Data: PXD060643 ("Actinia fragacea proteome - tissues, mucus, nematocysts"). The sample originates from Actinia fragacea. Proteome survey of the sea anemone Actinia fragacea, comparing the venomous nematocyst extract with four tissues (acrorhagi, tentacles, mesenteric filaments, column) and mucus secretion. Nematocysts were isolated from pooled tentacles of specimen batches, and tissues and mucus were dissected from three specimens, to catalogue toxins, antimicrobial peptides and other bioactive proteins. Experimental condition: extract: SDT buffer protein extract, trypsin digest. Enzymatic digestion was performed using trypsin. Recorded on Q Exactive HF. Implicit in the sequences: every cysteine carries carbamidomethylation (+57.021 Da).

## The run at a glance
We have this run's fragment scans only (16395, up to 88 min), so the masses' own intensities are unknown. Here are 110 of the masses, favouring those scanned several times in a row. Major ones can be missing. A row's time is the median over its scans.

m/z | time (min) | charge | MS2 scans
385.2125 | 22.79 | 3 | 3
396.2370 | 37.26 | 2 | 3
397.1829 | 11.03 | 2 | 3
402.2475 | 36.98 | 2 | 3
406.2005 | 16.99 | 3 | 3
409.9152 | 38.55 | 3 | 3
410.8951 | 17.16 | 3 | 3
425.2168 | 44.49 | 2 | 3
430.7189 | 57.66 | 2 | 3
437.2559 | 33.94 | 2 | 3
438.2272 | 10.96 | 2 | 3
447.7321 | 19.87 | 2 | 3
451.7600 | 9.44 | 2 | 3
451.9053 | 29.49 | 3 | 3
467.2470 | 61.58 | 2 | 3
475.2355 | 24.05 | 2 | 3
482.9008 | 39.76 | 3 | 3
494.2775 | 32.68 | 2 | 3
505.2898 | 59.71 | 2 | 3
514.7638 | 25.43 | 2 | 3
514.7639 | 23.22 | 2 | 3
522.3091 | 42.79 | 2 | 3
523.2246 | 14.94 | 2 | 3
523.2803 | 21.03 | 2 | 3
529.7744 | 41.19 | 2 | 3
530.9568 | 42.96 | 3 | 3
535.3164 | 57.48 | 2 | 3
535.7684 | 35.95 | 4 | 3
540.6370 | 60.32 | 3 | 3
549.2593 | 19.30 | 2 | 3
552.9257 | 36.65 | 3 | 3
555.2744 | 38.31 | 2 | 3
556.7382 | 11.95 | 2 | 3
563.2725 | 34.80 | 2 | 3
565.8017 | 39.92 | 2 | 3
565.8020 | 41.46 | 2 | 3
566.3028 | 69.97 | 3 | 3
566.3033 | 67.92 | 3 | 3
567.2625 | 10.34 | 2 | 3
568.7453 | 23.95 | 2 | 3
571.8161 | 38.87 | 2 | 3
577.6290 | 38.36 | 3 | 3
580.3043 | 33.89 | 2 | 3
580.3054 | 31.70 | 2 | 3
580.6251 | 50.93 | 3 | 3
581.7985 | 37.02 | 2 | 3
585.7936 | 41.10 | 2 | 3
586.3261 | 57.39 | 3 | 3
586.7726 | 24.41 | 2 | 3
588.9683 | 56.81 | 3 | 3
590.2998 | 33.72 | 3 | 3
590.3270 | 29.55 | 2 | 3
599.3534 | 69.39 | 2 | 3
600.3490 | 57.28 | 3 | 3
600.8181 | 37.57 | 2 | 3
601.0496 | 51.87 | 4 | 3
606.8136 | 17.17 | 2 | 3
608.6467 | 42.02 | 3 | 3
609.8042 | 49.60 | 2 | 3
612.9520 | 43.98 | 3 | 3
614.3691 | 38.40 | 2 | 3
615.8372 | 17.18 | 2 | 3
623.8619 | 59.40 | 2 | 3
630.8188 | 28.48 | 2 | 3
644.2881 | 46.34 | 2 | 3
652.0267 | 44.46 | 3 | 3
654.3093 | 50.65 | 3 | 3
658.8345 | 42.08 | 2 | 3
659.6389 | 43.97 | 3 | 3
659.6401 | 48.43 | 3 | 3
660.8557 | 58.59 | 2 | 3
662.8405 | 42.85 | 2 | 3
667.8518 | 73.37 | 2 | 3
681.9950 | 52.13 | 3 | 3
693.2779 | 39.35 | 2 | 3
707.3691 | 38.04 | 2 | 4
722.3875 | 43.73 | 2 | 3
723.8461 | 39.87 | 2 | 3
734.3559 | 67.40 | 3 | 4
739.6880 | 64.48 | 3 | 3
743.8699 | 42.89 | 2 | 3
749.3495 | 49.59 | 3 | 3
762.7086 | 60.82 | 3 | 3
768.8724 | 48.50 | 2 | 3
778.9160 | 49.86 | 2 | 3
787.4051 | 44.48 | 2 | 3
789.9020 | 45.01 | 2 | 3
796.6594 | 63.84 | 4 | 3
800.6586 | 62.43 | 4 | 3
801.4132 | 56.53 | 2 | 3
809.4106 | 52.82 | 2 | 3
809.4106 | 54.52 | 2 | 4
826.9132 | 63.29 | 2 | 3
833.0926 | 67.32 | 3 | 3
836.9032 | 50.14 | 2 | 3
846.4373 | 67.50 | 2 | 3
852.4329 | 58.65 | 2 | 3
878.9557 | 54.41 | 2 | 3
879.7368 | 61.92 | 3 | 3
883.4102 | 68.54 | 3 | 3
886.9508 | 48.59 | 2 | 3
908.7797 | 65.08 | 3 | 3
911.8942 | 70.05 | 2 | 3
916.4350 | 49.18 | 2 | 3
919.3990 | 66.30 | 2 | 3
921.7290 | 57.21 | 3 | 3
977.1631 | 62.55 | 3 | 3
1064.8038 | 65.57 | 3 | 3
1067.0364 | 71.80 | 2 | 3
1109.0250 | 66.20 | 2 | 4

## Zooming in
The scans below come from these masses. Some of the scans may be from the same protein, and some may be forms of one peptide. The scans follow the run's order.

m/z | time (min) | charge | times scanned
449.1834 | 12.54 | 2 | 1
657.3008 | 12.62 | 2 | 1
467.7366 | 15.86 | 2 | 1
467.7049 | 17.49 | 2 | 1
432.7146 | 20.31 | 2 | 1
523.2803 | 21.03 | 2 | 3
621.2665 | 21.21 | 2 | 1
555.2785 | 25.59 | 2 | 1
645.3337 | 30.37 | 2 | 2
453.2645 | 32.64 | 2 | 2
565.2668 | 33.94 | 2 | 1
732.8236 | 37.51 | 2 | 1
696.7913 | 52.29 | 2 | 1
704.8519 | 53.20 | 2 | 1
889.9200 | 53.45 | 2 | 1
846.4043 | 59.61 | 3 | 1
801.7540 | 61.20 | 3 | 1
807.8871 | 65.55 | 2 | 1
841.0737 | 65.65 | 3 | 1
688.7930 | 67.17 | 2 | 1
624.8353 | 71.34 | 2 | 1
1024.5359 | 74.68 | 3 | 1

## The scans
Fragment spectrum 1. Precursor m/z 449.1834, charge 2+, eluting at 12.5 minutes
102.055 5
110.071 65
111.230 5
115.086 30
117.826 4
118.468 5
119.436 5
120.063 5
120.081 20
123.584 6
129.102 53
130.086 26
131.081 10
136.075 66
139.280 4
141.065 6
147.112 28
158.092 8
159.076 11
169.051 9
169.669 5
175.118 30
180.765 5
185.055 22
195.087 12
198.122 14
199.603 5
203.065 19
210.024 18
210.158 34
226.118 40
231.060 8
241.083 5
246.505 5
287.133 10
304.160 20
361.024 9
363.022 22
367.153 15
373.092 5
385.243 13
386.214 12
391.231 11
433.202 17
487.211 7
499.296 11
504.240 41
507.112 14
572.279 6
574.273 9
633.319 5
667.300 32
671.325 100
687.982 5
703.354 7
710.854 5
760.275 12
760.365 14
Ions assigned:
E immonium 102.06
Y immonium 136.08
y1-NH3+ 158.09
y1+ 175.12
a2+ 203.07
b2+ 231.06
y2-NH3+ 287.13
y2+ 304.16
y3+ 433.20
y4-NH3+ 487.21
y4+ 504.24
y5+ 667.30
ID: DDYAEER
Est. probability: 0.99

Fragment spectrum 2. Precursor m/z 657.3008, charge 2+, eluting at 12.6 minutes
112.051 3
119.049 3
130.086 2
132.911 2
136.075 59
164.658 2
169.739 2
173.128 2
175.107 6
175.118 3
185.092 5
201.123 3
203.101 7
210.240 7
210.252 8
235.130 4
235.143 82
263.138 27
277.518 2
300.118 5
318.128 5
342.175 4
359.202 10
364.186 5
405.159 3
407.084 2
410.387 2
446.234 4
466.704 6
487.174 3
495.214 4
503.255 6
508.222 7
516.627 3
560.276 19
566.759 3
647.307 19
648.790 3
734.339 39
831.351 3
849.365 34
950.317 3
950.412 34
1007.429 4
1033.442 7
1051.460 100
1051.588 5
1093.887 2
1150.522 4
Ions assigned: none made
ID: not identified

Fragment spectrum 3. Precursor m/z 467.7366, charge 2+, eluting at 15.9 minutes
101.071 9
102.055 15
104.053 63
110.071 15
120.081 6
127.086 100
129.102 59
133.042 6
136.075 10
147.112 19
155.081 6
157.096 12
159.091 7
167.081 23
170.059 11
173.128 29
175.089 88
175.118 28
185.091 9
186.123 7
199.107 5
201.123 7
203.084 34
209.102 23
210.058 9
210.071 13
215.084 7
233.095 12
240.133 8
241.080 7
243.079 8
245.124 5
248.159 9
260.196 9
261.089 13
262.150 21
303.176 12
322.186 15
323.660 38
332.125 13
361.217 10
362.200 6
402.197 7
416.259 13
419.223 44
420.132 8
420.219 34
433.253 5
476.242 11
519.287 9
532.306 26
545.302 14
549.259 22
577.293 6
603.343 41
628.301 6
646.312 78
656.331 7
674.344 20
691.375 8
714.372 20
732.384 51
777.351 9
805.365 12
Ions assigned:
E immonium 102.06
M immonium 104.05
y1-H2O+ 129.10
y1+ 147.11
a2+ 175.09
b2+ 203.08
y2+ 248.16
b3+ 332.13
y3+ 362.20
y4-NH3+ 402.20
y4+ 419.22
y5+ 532.31
y6+ 603.34
y7-H2O+ 714.37
y7+ 732.38
ID: AMEALGNTK
Est. probability: 0.99

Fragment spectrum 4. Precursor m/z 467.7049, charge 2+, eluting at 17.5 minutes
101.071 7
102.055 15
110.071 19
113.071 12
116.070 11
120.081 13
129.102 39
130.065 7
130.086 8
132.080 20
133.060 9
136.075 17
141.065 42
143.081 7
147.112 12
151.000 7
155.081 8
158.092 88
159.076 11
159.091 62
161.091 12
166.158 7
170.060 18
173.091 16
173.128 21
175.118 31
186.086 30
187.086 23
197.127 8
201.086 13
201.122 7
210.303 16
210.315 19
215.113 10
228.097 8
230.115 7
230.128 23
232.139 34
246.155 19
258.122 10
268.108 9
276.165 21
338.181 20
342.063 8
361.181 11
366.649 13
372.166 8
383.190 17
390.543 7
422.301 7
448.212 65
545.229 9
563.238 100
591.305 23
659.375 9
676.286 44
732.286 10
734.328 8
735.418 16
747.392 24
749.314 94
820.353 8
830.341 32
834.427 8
Ions assigned:
E immonium 102.06
a2+ 158.09
W immonium 159.09
y1+ 175.12
b2+ 186.09
y2-NH3+ 215.11
internal AW-CO 230.13
y2+ 232.14
internal AW 258.12
y3+ 361.18
y6-NH3++ 366.65
b3+ 372.17
y4+ 448.21
y5-H2O+ 545.23
y5+ 563.24
y6-NH3+ 732.29
y6+ 749.31
y7+ 820.35
ID: NAWDSEGR
Est. probability: 0.99

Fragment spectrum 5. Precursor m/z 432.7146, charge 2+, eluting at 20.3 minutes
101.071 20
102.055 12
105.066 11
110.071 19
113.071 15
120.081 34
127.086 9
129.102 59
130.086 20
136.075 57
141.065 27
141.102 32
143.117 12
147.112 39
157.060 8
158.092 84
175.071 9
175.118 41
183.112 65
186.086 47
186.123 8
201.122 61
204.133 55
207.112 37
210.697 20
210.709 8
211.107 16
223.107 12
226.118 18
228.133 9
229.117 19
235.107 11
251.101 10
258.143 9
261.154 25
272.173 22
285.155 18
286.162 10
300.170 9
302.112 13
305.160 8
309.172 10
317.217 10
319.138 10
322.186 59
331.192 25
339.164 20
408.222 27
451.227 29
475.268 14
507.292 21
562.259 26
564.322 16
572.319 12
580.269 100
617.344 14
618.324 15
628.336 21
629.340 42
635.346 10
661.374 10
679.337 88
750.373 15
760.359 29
Ions assigned:
E immonium 102.06
F immonium 120.08
a2+ 158.09
y1+ 175.12
b2+ 186.09
b3+ 285.16
y2-NH3+ 305.16
y2+ 322.19
y3+ 451.23
y4-H2O+ 562.26
y4+ 580.27
y5+ 679.34
y6+ 750.37
ID: NAVEEFR
Est. probability: 0.99

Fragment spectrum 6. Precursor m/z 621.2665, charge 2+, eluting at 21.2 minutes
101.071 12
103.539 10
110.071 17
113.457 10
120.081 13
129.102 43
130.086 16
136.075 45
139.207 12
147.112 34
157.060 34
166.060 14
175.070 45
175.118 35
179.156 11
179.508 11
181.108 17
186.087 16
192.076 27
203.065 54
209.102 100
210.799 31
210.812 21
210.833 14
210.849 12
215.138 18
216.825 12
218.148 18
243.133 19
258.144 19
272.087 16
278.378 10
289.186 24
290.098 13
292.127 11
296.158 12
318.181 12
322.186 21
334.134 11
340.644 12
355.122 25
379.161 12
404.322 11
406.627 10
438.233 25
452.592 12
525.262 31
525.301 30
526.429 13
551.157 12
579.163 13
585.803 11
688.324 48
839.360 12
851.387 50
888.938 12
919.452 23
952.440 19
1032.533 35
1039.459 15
Ions assigned:
Q immonium 101.07
y1-H2O+ 129.10
y1-NH3+ 130.09
Y immonium 136.08
y1+ 147.11
a2+ 175.07
b2+ 203.07
y2-NH3+ 258.14
b3-H2O+ 272.09
b3+ 290.10
internal SYQ 379.16
y3+ 438.23
y4+ 525.26
y5+ 688.32
y6+ 851.39
y7+ 952.44
y8+ 1039.46
ID: SDSTYYSYQK
Est. probability: 0.90

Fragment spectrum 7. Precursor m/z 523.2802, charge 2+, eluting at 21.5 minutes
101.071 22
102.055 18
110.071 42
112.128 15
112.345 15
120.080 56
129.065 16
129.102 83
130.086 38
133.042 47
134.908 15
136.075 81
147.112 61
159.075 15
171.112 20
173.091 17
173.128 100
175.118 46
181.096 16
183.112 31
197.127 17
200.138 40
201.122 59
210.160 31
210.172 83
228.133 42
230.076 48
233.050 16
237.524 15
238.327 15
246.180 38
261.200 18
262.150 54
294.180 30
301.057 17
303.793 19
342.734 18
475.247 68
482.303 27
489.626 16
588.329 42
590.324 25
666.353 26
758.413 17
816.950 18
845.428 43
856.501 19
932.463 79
Ions assigned:
Q immonium 101.07
E immonium 102.06
y1-H2O+ 129.10
y1-NH3+ 130.09
y1+ 147.11
a2+ 173.13
b2-H2O+ 183.11
b2+ 201.12
internal IGG 228.13
internal GGD 230.08
y2+ 246.18
y5+ 475.25
y6+ 588.33
y8+ 845.43
y9+ 932.46
ID: ISEQIGGDVK
Est. probability: 0.99

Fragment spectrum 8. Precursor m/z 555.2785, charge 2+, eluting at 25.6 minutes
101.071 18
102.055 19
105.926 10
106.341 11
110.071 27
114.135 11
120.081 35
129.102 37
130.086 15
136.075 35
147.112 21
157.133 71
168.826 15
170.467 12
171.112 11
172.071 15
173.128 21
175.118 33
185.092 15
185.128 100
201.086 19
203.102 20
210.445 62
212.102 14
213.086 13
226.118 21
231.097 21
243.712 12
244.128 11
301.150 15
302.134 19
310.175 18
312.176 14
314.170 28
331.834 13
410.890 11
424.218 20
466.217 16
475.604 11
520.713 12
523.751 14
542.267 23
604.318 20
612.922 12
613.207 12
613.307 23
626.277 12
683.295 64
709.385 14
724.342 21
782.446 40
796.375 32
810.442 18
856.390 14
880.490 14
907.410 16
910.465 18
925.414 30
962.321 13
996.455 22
Ions assigned:
E immonium 102.06
y1-H2O+ 129.10
y1-NH3+ 130.09
Y immonium 136.08
y1+ 147.11
a2+ 157.13
b2+ 185.13
y2+ 310.18
b3+ 314.17
y3+ 424.22
y5+ 626.28
y6+ 683.30
y7+ 796.38
y8-H2O+ 907.41
y8+ 925.41
y9+ 996.46
ID: LAELGSDNYK
Est. probability: 0.99

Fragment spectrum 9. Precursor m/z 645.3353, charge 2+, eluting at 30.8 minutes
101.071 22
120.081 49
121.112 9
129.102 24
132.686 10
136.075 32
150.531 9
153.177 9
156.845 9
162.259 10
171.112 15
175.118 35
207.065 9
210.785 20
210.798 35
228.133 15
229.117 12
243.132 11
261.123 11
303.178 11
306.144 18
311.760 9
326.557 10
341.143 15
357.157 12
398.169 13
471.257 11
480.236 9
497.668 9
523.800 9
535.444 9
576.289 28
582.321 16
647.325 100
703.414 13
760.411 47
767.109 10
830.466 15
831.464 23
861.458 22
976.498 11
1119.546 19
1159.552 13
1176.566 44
Ions assigned:
Q immonium 101.07
b2+ 171.11
y1+ 175.12
b3+ 228.13
y2+ 303.18
y4+ 576.29
y5+ 647.33
y6+ 760.41
y7+ 861.46
y10+ 1119.55
y11-NH3+ 1159.55
y11+ 1176.57
ID: IGGSNTLACIQR
Est. probability: 0.99

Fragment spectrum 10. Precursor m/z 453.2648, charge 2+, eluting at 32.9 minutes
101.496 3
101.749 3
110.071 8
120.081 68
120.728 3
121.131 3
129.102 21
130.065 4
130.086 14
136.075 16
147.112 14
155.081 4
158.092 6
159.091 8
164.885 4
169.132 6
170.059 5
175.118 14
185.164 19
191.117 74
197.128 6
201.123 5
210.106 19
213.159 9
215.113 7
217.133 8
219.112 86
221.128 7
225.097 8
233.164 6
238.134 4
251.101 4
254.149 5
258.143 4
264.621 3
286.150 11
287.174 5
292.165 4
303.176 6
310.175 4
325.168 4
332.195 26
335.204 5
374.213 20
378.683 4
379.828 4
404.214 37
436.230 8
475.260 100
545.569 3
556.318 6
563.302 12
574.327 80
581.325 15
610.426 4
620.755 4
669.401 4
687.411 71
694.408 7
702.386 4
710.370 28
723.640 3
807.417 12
Ions assigned:
F immonium 120.08
y1-NH3+ 158.09
y1+ 175.12
internal LV-CO 185.16
a2+ 191.12
internal VT 201.12
internal LV 213.16
y2-NH3+ 215.11
b2+ 219.11
y5++ 238.13
y3-NH3+ 286.15
y3+ 303.18
b3+ 332.20
y7-H2O++ 335.20
y4+ 374.21
y5+ 475.26
y6-H2O+ 556.32
y6+ 574.33
y7-H2O+ 669.40
y7+ 687.41
ID: AFLVTAAGR
Est. probability: 0.99

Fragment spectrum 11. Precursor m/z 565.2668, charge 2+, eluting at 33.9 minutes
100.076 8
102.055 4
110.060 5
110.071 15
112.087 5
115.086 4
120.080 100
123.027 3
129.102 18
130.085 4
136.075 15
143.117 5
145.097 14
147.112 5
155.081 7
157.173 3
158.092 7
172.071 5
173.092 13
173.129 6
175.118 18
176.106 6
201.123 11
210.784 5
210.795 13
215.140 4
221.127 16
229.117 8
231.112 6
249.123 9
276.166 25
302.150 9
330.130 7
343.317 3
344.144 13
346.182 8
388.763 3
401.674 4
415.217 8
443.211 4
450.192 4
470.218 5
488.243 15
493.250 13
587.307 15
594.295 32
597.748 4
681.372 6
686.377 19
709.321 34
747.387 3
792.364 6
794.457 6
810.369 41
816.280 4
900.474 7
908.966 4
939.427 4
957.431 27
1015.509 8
Ions assigned:
R-NH3 immonium 112.09
F immonium 120.08
a2+ 145.10
b2-H2O+ 155.08
y1-NH3+ 158.09
internal GN 172.07
b2+ 173.09
y1+ 175.12
internal TF-CO 221.13
internal TF-H2O 231.11
internal TF 249.12
b3-H2O+ 302.15
y3+ 346.18
y8-H2O++ 470.22
y4+ 493.25
y5+ 594.30
y6+ 709.32
y7-H2O+ 792.36
y7+ 810.37
y8-H2O+ 939.43
y8+ 957.43
ID: ATFTDTFGNR
Est. probability: 0.99

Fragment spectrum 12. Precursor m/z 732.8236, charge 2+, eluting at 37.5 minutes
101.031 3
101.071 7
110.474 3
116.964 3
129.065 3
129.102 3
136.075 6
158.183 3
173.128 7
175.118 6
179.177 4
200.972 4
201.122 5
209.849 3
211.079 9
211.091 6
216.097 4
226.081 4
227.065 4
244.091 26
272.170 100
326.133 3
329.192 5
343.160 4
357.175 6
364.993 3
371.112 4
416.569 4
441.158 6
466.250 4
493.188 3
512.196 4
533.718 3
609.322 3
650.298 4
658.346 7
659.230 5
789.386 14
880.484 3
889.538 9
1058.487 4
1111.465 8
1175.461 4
Ions assigned:
a1+ 101.07
internal SL-CO 173.13
y1+ 175.12
internal SL 201.12
a2+ 216.10
b2-H2O+ 226.08
b2-NH3+ 227.07
b2+ 244.09
y2+ 272.17
b3-NH3+ 326.13
b3+ 343.16
b4-NH3+ 441.16
b5-NH3+ 512.20
y6+ 658.35
b6-NH3+ 659.23
y7+ 789.39
y10-CH4SO+ 1058.49
b11-H2O+ 1175.46
ID: QDVDAM(+15.99)MSLADPR
Est. probability: 0.99

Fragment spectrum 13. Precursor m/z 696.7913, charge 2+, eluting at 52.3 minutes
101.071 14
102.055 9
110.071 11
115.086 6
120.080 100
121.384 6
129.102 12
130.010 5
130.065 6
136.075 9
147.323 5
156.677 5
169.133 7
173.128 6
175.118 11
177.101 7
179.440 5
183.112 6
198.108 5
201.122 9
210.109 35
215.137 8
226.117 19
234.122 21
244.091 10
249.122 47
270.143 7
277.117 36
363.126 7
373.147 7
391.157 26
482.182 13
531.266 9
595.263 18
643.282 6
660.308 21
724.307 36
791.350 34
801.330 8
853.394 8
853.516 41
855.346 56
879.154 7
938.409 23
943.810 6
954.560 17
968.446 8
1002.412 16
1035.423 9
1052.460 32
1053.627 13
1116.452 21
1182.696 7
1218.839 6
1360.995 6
Ions assigned:
E immonium 102.06
F immonium 120.08
y1+ 175.12
internal EN 244.09
a2+ 249.12
b2+ 277.12
b3-H2O+ 373.15
b3+ 391.16
y3+ 482.18
y4-CH4SO+ 531.27
y4+ 595.26
y5-CH4SO+ 660.31
y5+ 724.31
y6-CH4SO+ 791.35
y6+ 855.35
y7-CH4SO+ 938.41
y7+ 1002.41
y8-CH4SO+ 1052.46
y8+ 1116.45
ID: FENFMELM(+15.99)CR
Est. probability: 0.99

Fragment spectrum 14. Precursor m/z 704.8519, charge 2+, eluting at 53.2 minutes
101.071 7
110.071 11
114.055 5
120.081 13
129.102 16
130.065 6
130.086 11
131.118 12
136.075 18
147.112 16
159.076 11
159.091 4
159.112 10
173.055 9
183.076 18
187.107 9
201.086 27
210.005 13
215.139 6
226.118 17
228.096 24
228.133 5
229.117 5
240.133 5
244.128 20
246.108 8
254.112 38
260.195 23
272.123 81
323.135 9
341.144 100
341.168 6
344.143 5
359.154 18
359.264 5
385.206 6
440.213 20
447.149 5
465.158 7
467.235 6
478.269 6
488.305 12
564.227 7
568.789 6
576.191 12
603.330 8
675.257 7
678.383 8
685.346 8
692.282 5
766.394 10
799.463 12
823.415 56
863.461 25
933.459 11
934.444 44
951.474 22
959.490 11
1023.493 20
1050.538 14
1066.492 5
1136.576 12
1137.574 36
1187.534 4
Ions assigned:
Q immonium 101.07
b1+ 114.06
y1-H2O+ 129.10
y1-NH3+ 130.09
Y immonium 136.08
y1+ 147.11
internal SA 159.08
internal SV-CO 159.11
b2-H2O+ 183.08
internal SV 187.11
b2+ 201.09
internal SAS-H2O 228.10
internal VQ 228.13
internal EV 229.12
a3+ 244.13
internal SAS 246.11
b3-H2O+ 254.11
y2+ 260.20
b3+ 272.12
b4-H2O+ 341.14
internal DEV 344.14
b4+ 359.15
y3+ 359.26
b5-H2O+ 440.21
internal GYDE 465.16
y8-H2O++ 467.24
y4+ 488.31
y5+ 603.33
y6+ 766.39
y7+ 823.42
y8-H2O+ 933.46
y8-NH3+ 934.44
y8+ 951.47
y9+ 1050.54
y10+ 1137.57
ID: (+42.01)-ASASVQGYDEVLK
Est. probability: 0.99

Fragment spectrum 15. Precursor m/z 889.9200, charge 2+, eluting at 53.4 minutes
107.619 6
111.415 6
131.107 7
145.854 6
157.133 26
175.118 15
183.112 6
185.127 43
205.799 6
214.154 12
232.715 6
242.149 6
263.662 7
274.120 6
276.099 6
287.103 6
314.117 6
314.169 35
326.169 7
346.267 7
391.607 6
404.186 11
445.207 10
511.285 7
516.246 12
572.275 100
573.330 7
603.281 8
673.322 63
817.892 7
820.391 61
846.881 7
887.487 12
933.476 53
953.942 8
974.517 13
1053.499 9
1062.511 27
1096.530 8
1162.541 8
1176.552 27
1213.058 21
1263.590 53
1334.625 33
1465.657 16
Ions assigned:
a2+ 157.13
y1+ 175.12
b2+ 185.13
b3+ 314.17
y4+ 404.19
b4+ 445.21
b5+ 516.25
y6+ 572.28
b6+ 603.28
y7+ 673.32
y8+ 820.39
y9+ 933.48
y10+ 1062.51
y11+ 1176.55
y12+ 1263.59
y13+ 1334.63
y14+ 1465.66
ID: ALEMASNELFTPAGGDR
Est. probability: 0.99

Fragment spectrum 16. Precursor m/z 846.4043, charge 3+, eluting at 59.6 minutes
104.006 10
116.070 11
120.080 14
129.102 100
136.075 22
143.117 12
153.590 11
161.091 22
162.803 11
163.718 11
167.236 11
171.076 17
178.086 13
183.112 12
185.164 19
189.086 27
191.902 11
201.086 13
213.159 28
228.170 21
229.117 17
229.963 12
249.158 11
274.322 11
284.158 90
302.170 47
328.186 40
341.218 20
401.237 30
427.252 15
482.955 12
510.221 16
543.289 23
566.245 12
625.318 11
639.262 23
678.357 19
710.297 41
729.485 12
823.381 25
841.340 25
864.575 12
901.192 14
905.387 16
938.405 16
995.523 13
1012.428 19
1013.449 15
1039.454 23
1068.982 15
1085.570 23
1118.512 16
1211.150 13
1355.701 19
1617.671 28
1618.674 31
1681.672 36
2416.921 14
Ions assigned:
y1-H2O+ 129.10
a2+ 161.09
b2-H2O+ 171.08
internal IV-CO 185.16
b2+ 189.09
internal AE 201.09
internal IV 213.16
internal VK 228.17
internal LD 229.12
b3-H2O+ 284.16
b3+ 302.17
internal VLD 328.19
b4+ 401.24
internal VLDV 427.25
y4+ 510.22
y5+ 639.26
y6+ 710.30
y7+ 823.38
y14++ 841.34
y15++ 905.39
y8+ 938.41
y17++ 1012.43
y9+ 1039.45
y18++ 1068.98
y19++ 1118.51
y14-CH4SO+ 1617.67
y14-CH4SO+ iso1 1618.67
y14+ 1681.67
ID: STIVLDVKPWDDETDLAEM(+15.99)ESK
Est. probability: 0.99

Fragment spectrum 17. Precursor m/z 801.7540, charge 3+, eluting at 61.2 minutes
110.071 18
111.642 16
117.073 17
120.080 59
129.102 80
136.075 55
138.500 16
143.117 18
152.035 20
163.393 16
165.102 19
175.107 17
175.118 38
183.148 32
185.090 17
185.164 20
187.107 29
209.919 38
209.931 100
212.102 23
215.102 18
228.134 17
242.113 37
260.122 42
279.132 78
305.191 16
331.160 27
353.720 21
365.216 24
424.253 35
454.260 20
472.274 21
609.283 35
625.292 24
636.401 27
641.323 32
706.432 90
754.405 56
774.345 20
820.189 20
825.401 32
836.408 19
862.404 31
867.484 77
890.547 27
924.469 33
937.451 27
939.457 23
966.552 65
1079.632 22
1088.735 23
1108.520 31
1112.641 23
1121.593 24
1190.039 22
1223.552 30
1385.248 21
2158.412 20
Ions assigned:
Y immonium 136.08
y2+ 279.13
b3+ 331.16
internal PNVL 424.25
y5+ 609.28
internal PNVLLV 636.40
b6+ 641.32
b7+ 754.41
y15++ 825.40
y7+ 836.41
b8+ 867.48
y8+ 937.45
b9+ 966.55
b10+ 1079.63
y10+ 1108.52
y11+ 1223.55
ID: SDKPNVLLVLTDGNTNIDSKPY
Est. probability: 0.99

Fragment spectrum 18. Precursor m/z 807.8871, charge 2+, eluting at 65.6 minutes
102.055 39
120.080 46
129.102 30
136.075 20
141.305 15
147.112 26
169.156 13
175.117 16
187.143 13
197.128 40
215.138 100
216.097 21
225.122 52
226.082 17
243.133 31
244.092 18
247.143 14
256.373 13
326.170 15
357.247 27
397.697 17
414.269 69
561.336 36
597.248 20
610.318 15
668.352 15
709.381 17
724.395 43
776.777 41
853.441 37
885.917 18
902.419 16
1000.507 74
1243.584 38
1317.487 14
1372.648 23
Ions assigned:
a1+ 102.06
F immonium 120.08
y1-H2O+ 129.10
Y immonium 136.08
y1+ 147.11
a2+ 215.14
internal EN-CO 216.10
b2-H2O+ 225.12
internal EN-H2O 226.08
b2+ 243.13
internal EN 244.09
y3+ 357.25
y4+ 414.27
y5+ 561.34
b5-H2O+ 597.25
y6+ 724.40
y7+ 853.44
y8+ 1000.51
y10+ 1243.58
ID: ELENEFEYFGPLK
Est. probability: 0.99

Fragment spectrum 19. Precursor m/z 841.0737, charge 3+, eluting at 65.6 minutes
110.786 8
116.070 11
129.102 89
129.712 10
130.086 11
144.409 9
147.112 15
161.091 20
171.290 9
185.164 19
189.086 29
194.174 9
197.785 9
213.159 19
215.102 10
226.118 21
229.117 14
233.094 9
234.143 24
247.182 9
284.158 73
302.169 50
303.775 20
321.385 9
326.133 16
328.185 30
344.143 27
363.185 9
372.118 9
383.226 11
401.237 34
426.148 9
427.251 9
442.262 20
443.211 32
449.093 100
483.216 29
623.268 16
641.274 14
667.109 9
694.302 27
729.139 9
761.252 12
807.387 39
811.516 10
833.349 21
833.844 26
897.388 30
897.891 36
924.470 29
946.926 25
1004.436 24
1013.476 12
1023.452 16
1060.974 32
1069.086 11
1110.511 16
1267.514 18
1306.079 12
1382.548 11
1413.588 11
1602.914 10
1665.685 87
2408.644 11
Against scan 16, this peptide measures about 15.99 Da lighter. Shared peaks include scan 16's b2+, b3+ and b4+. Shifted by that mass: scan 16's y5+ to 623.27, y6+ to 694.30, y7+ to 807.39, y9+ to 1023.45, y14+ to 1665.69.
Ions assigned:
y1-H2O+ 129.10
y1-NH3+ 130.09
y1+ 147.11
a2+ 161.09
internal IV-CO 185.16
b2+ 189.09
internal IV 213.16
internal DV 215.10
internal LD 229.12
y2+ 234.14
b3-H2O+ 284.16
b3+ 302.17
internal VLD 328.19
y3+ 363.19
b4-H2O+ 383.23
b4+ 401.24
internal VLDV 427.25
y5+ 623.27
y6+ 694.30
y7+ 807.39
y14++ 833.35
y14++ iso1 833.84
y15++ 897.39
y15++ iso1 897.89
y16++ 946.93
y17++ 1004.44
y9+ 1023.45
y18++ 1060.97
y19++ 1110.51
y11+ 1267.51
y12+ 1382.55
y14+ 1665.69
ID: STIVLDVKPWDDETDLAEMESK
Est. probability: 0.99

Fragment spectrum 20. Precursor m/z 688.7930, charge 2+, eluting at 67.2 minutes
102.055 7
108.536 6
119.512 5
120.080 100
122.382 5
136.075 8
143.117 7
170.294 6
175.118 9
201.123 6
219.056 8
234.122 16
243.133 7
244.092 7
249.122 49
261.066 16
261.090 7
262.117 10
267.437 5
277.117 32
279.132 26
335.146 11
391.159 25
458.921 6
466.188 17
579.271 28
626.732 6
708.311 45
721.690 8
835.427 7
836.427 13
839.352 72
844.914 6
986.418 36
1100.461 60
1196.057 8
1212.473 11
Compared with scan 13, this peptide measures about 16.00 Da lighter. The peaks in common include scan 13's b2+, b3+ and y1+. Moved by the same mass: scan 13's y3+ to 466.19, y4+ to 579.27, y5+ to 708.31, y6+ to 839.35, y7+ to 986.42.
Ions assigned:
E immonium 102.06
F immonium 120.08
y1+ 175.12
internal NF-CO 234.12
internal EL 243.13
internal EN 244.09
a2+ 249.12
internal ME 261.09
internal NF 262.12
b2+ 277.12
y2+ 335.15
b3+ 391.16
y3+ 466.19
y4+ 579.27
y5+ 708.31
y6+ 839.35
y7+ 986.42
y8+ 1100.46
y9-NH3+ 1212.47
ID: FENFMELMCR
Est. probability: 0.99

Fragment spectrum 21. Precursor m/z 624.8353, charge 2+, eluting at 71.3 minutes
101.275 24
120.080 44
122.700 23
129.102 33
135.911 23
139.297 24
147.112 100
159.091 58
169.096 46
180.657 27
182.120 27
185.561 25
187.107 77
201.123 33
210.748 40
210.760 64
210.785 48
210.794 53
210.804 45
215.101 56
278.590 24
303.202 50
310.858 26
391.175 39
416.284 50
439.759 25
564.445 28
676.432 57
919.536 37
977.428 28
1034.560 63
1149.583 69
Ions assigned:
F immonium 120.08
y1-H2O+ 129.10
y1+ 147.11
W immonium 159.09
a2+ 187.11
b2+ 215.10
y3+ 303.20
internal GWF 391.18
y4+ 416.28
y6+ 676.43
y8+ 919.54
y9+ 1034.56
y10+ 1149.58
ID: VDDGWFILGVK
Est. probability: 0.99

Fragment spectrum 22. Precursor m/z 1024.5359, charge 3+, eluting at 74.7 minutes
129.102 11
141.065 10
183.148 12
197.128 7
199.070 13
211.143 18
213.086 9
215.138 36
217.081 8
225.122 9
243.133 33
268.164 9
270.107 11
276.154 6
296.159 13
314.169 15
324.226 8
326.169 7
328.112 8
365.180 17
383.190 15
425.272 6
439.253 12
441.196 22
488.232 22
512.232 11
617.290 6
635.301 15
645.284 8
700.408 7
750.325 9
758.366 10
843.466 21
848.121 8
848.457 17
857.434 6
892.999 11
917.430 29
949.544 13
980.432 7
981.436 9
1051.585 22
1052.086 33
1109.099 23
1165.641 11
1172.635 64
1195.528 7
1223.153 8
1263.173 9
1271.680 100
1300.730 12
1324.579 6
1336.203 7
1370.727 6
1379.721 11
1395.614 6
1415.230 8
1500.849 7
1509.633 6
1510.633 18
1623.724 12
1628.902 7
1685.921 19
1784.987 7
Ions assigned:
internal SE-H2O 199.07
internal PD 213.09
a2+ 215.14
internal SE 217.08
b2-H2O+ 225.12
b2+ 243.13
b3-H2O+ 296.16
b3+ 314.17
internal PDI 326.17
b4-H2O+ 383.19
internal PDID 441.20
b5-H2O+ 512.23
internal PDIDGF 645.28
y6+ 700.41
y16++ 843.47
y17++ 893.00
y18++ 949.54
y20++ 1051.59
y20++ iso1 1052.09
y21++ 1109.10
y22++ 1165.64
y10+ 1172.64
y23++ 1223.15
y24-NH3++ 1263.17
y24++ 1271.68
y11+ 1300.73
y25++ 1336.20
y26++ 1379.72
y27++ 1415.23
y13+ 1500.85
y15+ 1628.90
y16+ 1685.92
y17+ 1784.99
ID: ELASEPDIDGFLVGGASLKPEFVQIVNAR
Est. probability: 0.99

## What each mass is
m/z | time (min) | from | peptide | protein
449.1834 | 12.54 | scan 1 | DDYAEER | Succinate dehydrogenase [ubiquinone] iron-sulfur subunit, mitochondrial (A0A6P8IP57)
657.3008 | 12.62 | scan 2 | unknown | -
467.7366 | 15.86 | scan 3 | AMEALGNTK | Melanotransferrin-like (A0A6P8HPN3)
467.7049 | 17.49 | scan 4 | NAWDSEGR | Calmodulin-like protein 12 (A0A6P8IVY0)
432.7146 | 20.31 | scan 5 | NAVEEFR | Adenylyl cyclase-associated protein 1-like isoform X1 (A0A6P8HUW0)
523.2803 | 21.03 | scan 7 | ISEQIGGDVK | Adenylyl cyclase-associated protein 1-like isoform X1 (A0A6P8HUW0)
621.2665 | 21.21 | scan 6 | SDSTYYSYQK | Coadhesin-like (A0A6P8I726)
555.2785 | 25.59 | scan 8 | LAELGSDNYK | Succinate dehydrogenase [ubiquinone] iron-sulfur subunit, mitochondrial (A0A6P8IP57)
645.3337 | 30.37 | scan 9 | IGGSNTLACIQR | Succinate dehydrogenase [ubiquinone] iron-sulfur subunit, mitochondrial (A0A6P8IP57)
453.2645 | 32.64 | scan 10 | AFLVTAAGR | Adenylyl cyclase-associated protein 1-like isoform X1 (A0A6P8HUW0)
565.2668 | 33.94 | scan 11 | ATFTDTFGNR | Carboxypeptidase Q (A0A6P8H8F7)
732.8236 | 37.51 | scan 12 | QDVDAM(+15.99)MSLADPR | Calmodulin-like protein 12 (A0A6P8IVY0)
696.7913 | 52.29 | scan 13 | FENFMELM(+15.99)CR | Calmodulin-like protein 12 (A0A6P8IVY0)
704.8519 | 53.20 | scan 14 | (+42.01)-ASASVQGYDEVLK | Adenylyl cyclase-associated protein 1-like isoform X1 (A0A6P8HUW0)
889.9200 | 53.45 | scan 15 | ALEMASNELFTPAGGDR | Coadhesin-like (A0A6P8I726)
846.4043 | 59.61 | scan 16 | STIVLDVKPWDDETDLAEM(+15.99)ESK | Elongation factor 1-delta-like isoform X1 (A0A6P8HL25)
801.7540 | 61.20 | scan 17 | SDKPNVLLVLTDGNTNIDSKPY | Coadhesin-like (A0A6P8I726)
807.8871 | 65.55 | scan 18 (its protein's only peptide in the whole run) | ELENEFEYFGPLK | Serine/arginine-rich splicing factor 7-like (A0A6P8IND4) (rests on one peptide)
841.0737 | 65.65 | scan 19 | STIVLDVKPWDDETDLAEMESK | Elongation factor 1-delta-like isoform X1 (A0A6P8HL25)
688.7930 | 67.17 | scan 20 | FENFMELMCR | Calmodulin-like protein 12 (A0A6P8IVY0)
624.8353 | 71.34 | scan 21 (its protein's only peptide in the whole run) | VDDGWFILGVK | Uncharacterized protein LOC116288015 isoform X1 (A0A6P8H4X7) (rests on one peptide)
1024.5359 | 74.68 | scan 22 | ELASEPDIDGFLVGGASLKPEFVQIVNAR | Triosephosphate isomerase (A0A6P8IS64)

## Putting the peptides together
- Scans 1, 8 and 9: 3 peptides of Succinate dehydrogenase [ubiquinone] iron-sulfur subunit, mitochondrial (LOC116303256, A0A6P8IP57, Actinia tenebrosa). These scans cover residues 106-117 and 225-241 of its 285 residues.
- Scans 4, 12, 13 and 20: 3 peptides of Calmodulin-like protein 12 (LOC116305655, A0A6P8IVY0, Actinia tenebrosa). These scans cover residues 247-256, 271-278 and 300-312 of its 327 residues.
- Scans 5, 7, 10 and 14: 4 peptides of Adenylyl cyclase-associated protein 1-like isoform X1 (LOC116295482, A0A6P8HUW0, Actinia tenebrosa). These scans cover residues 2-14, 23-32, 47-55 and 75-81 of its 171 residues.
- Scans 6, 15 and 17: 3 peptides of Coadhesin-like (LOC116298718, A0A6P8I726, Actinia tenebrosa). These scans cover residues 286-295 and 315-353 of its 415 residues.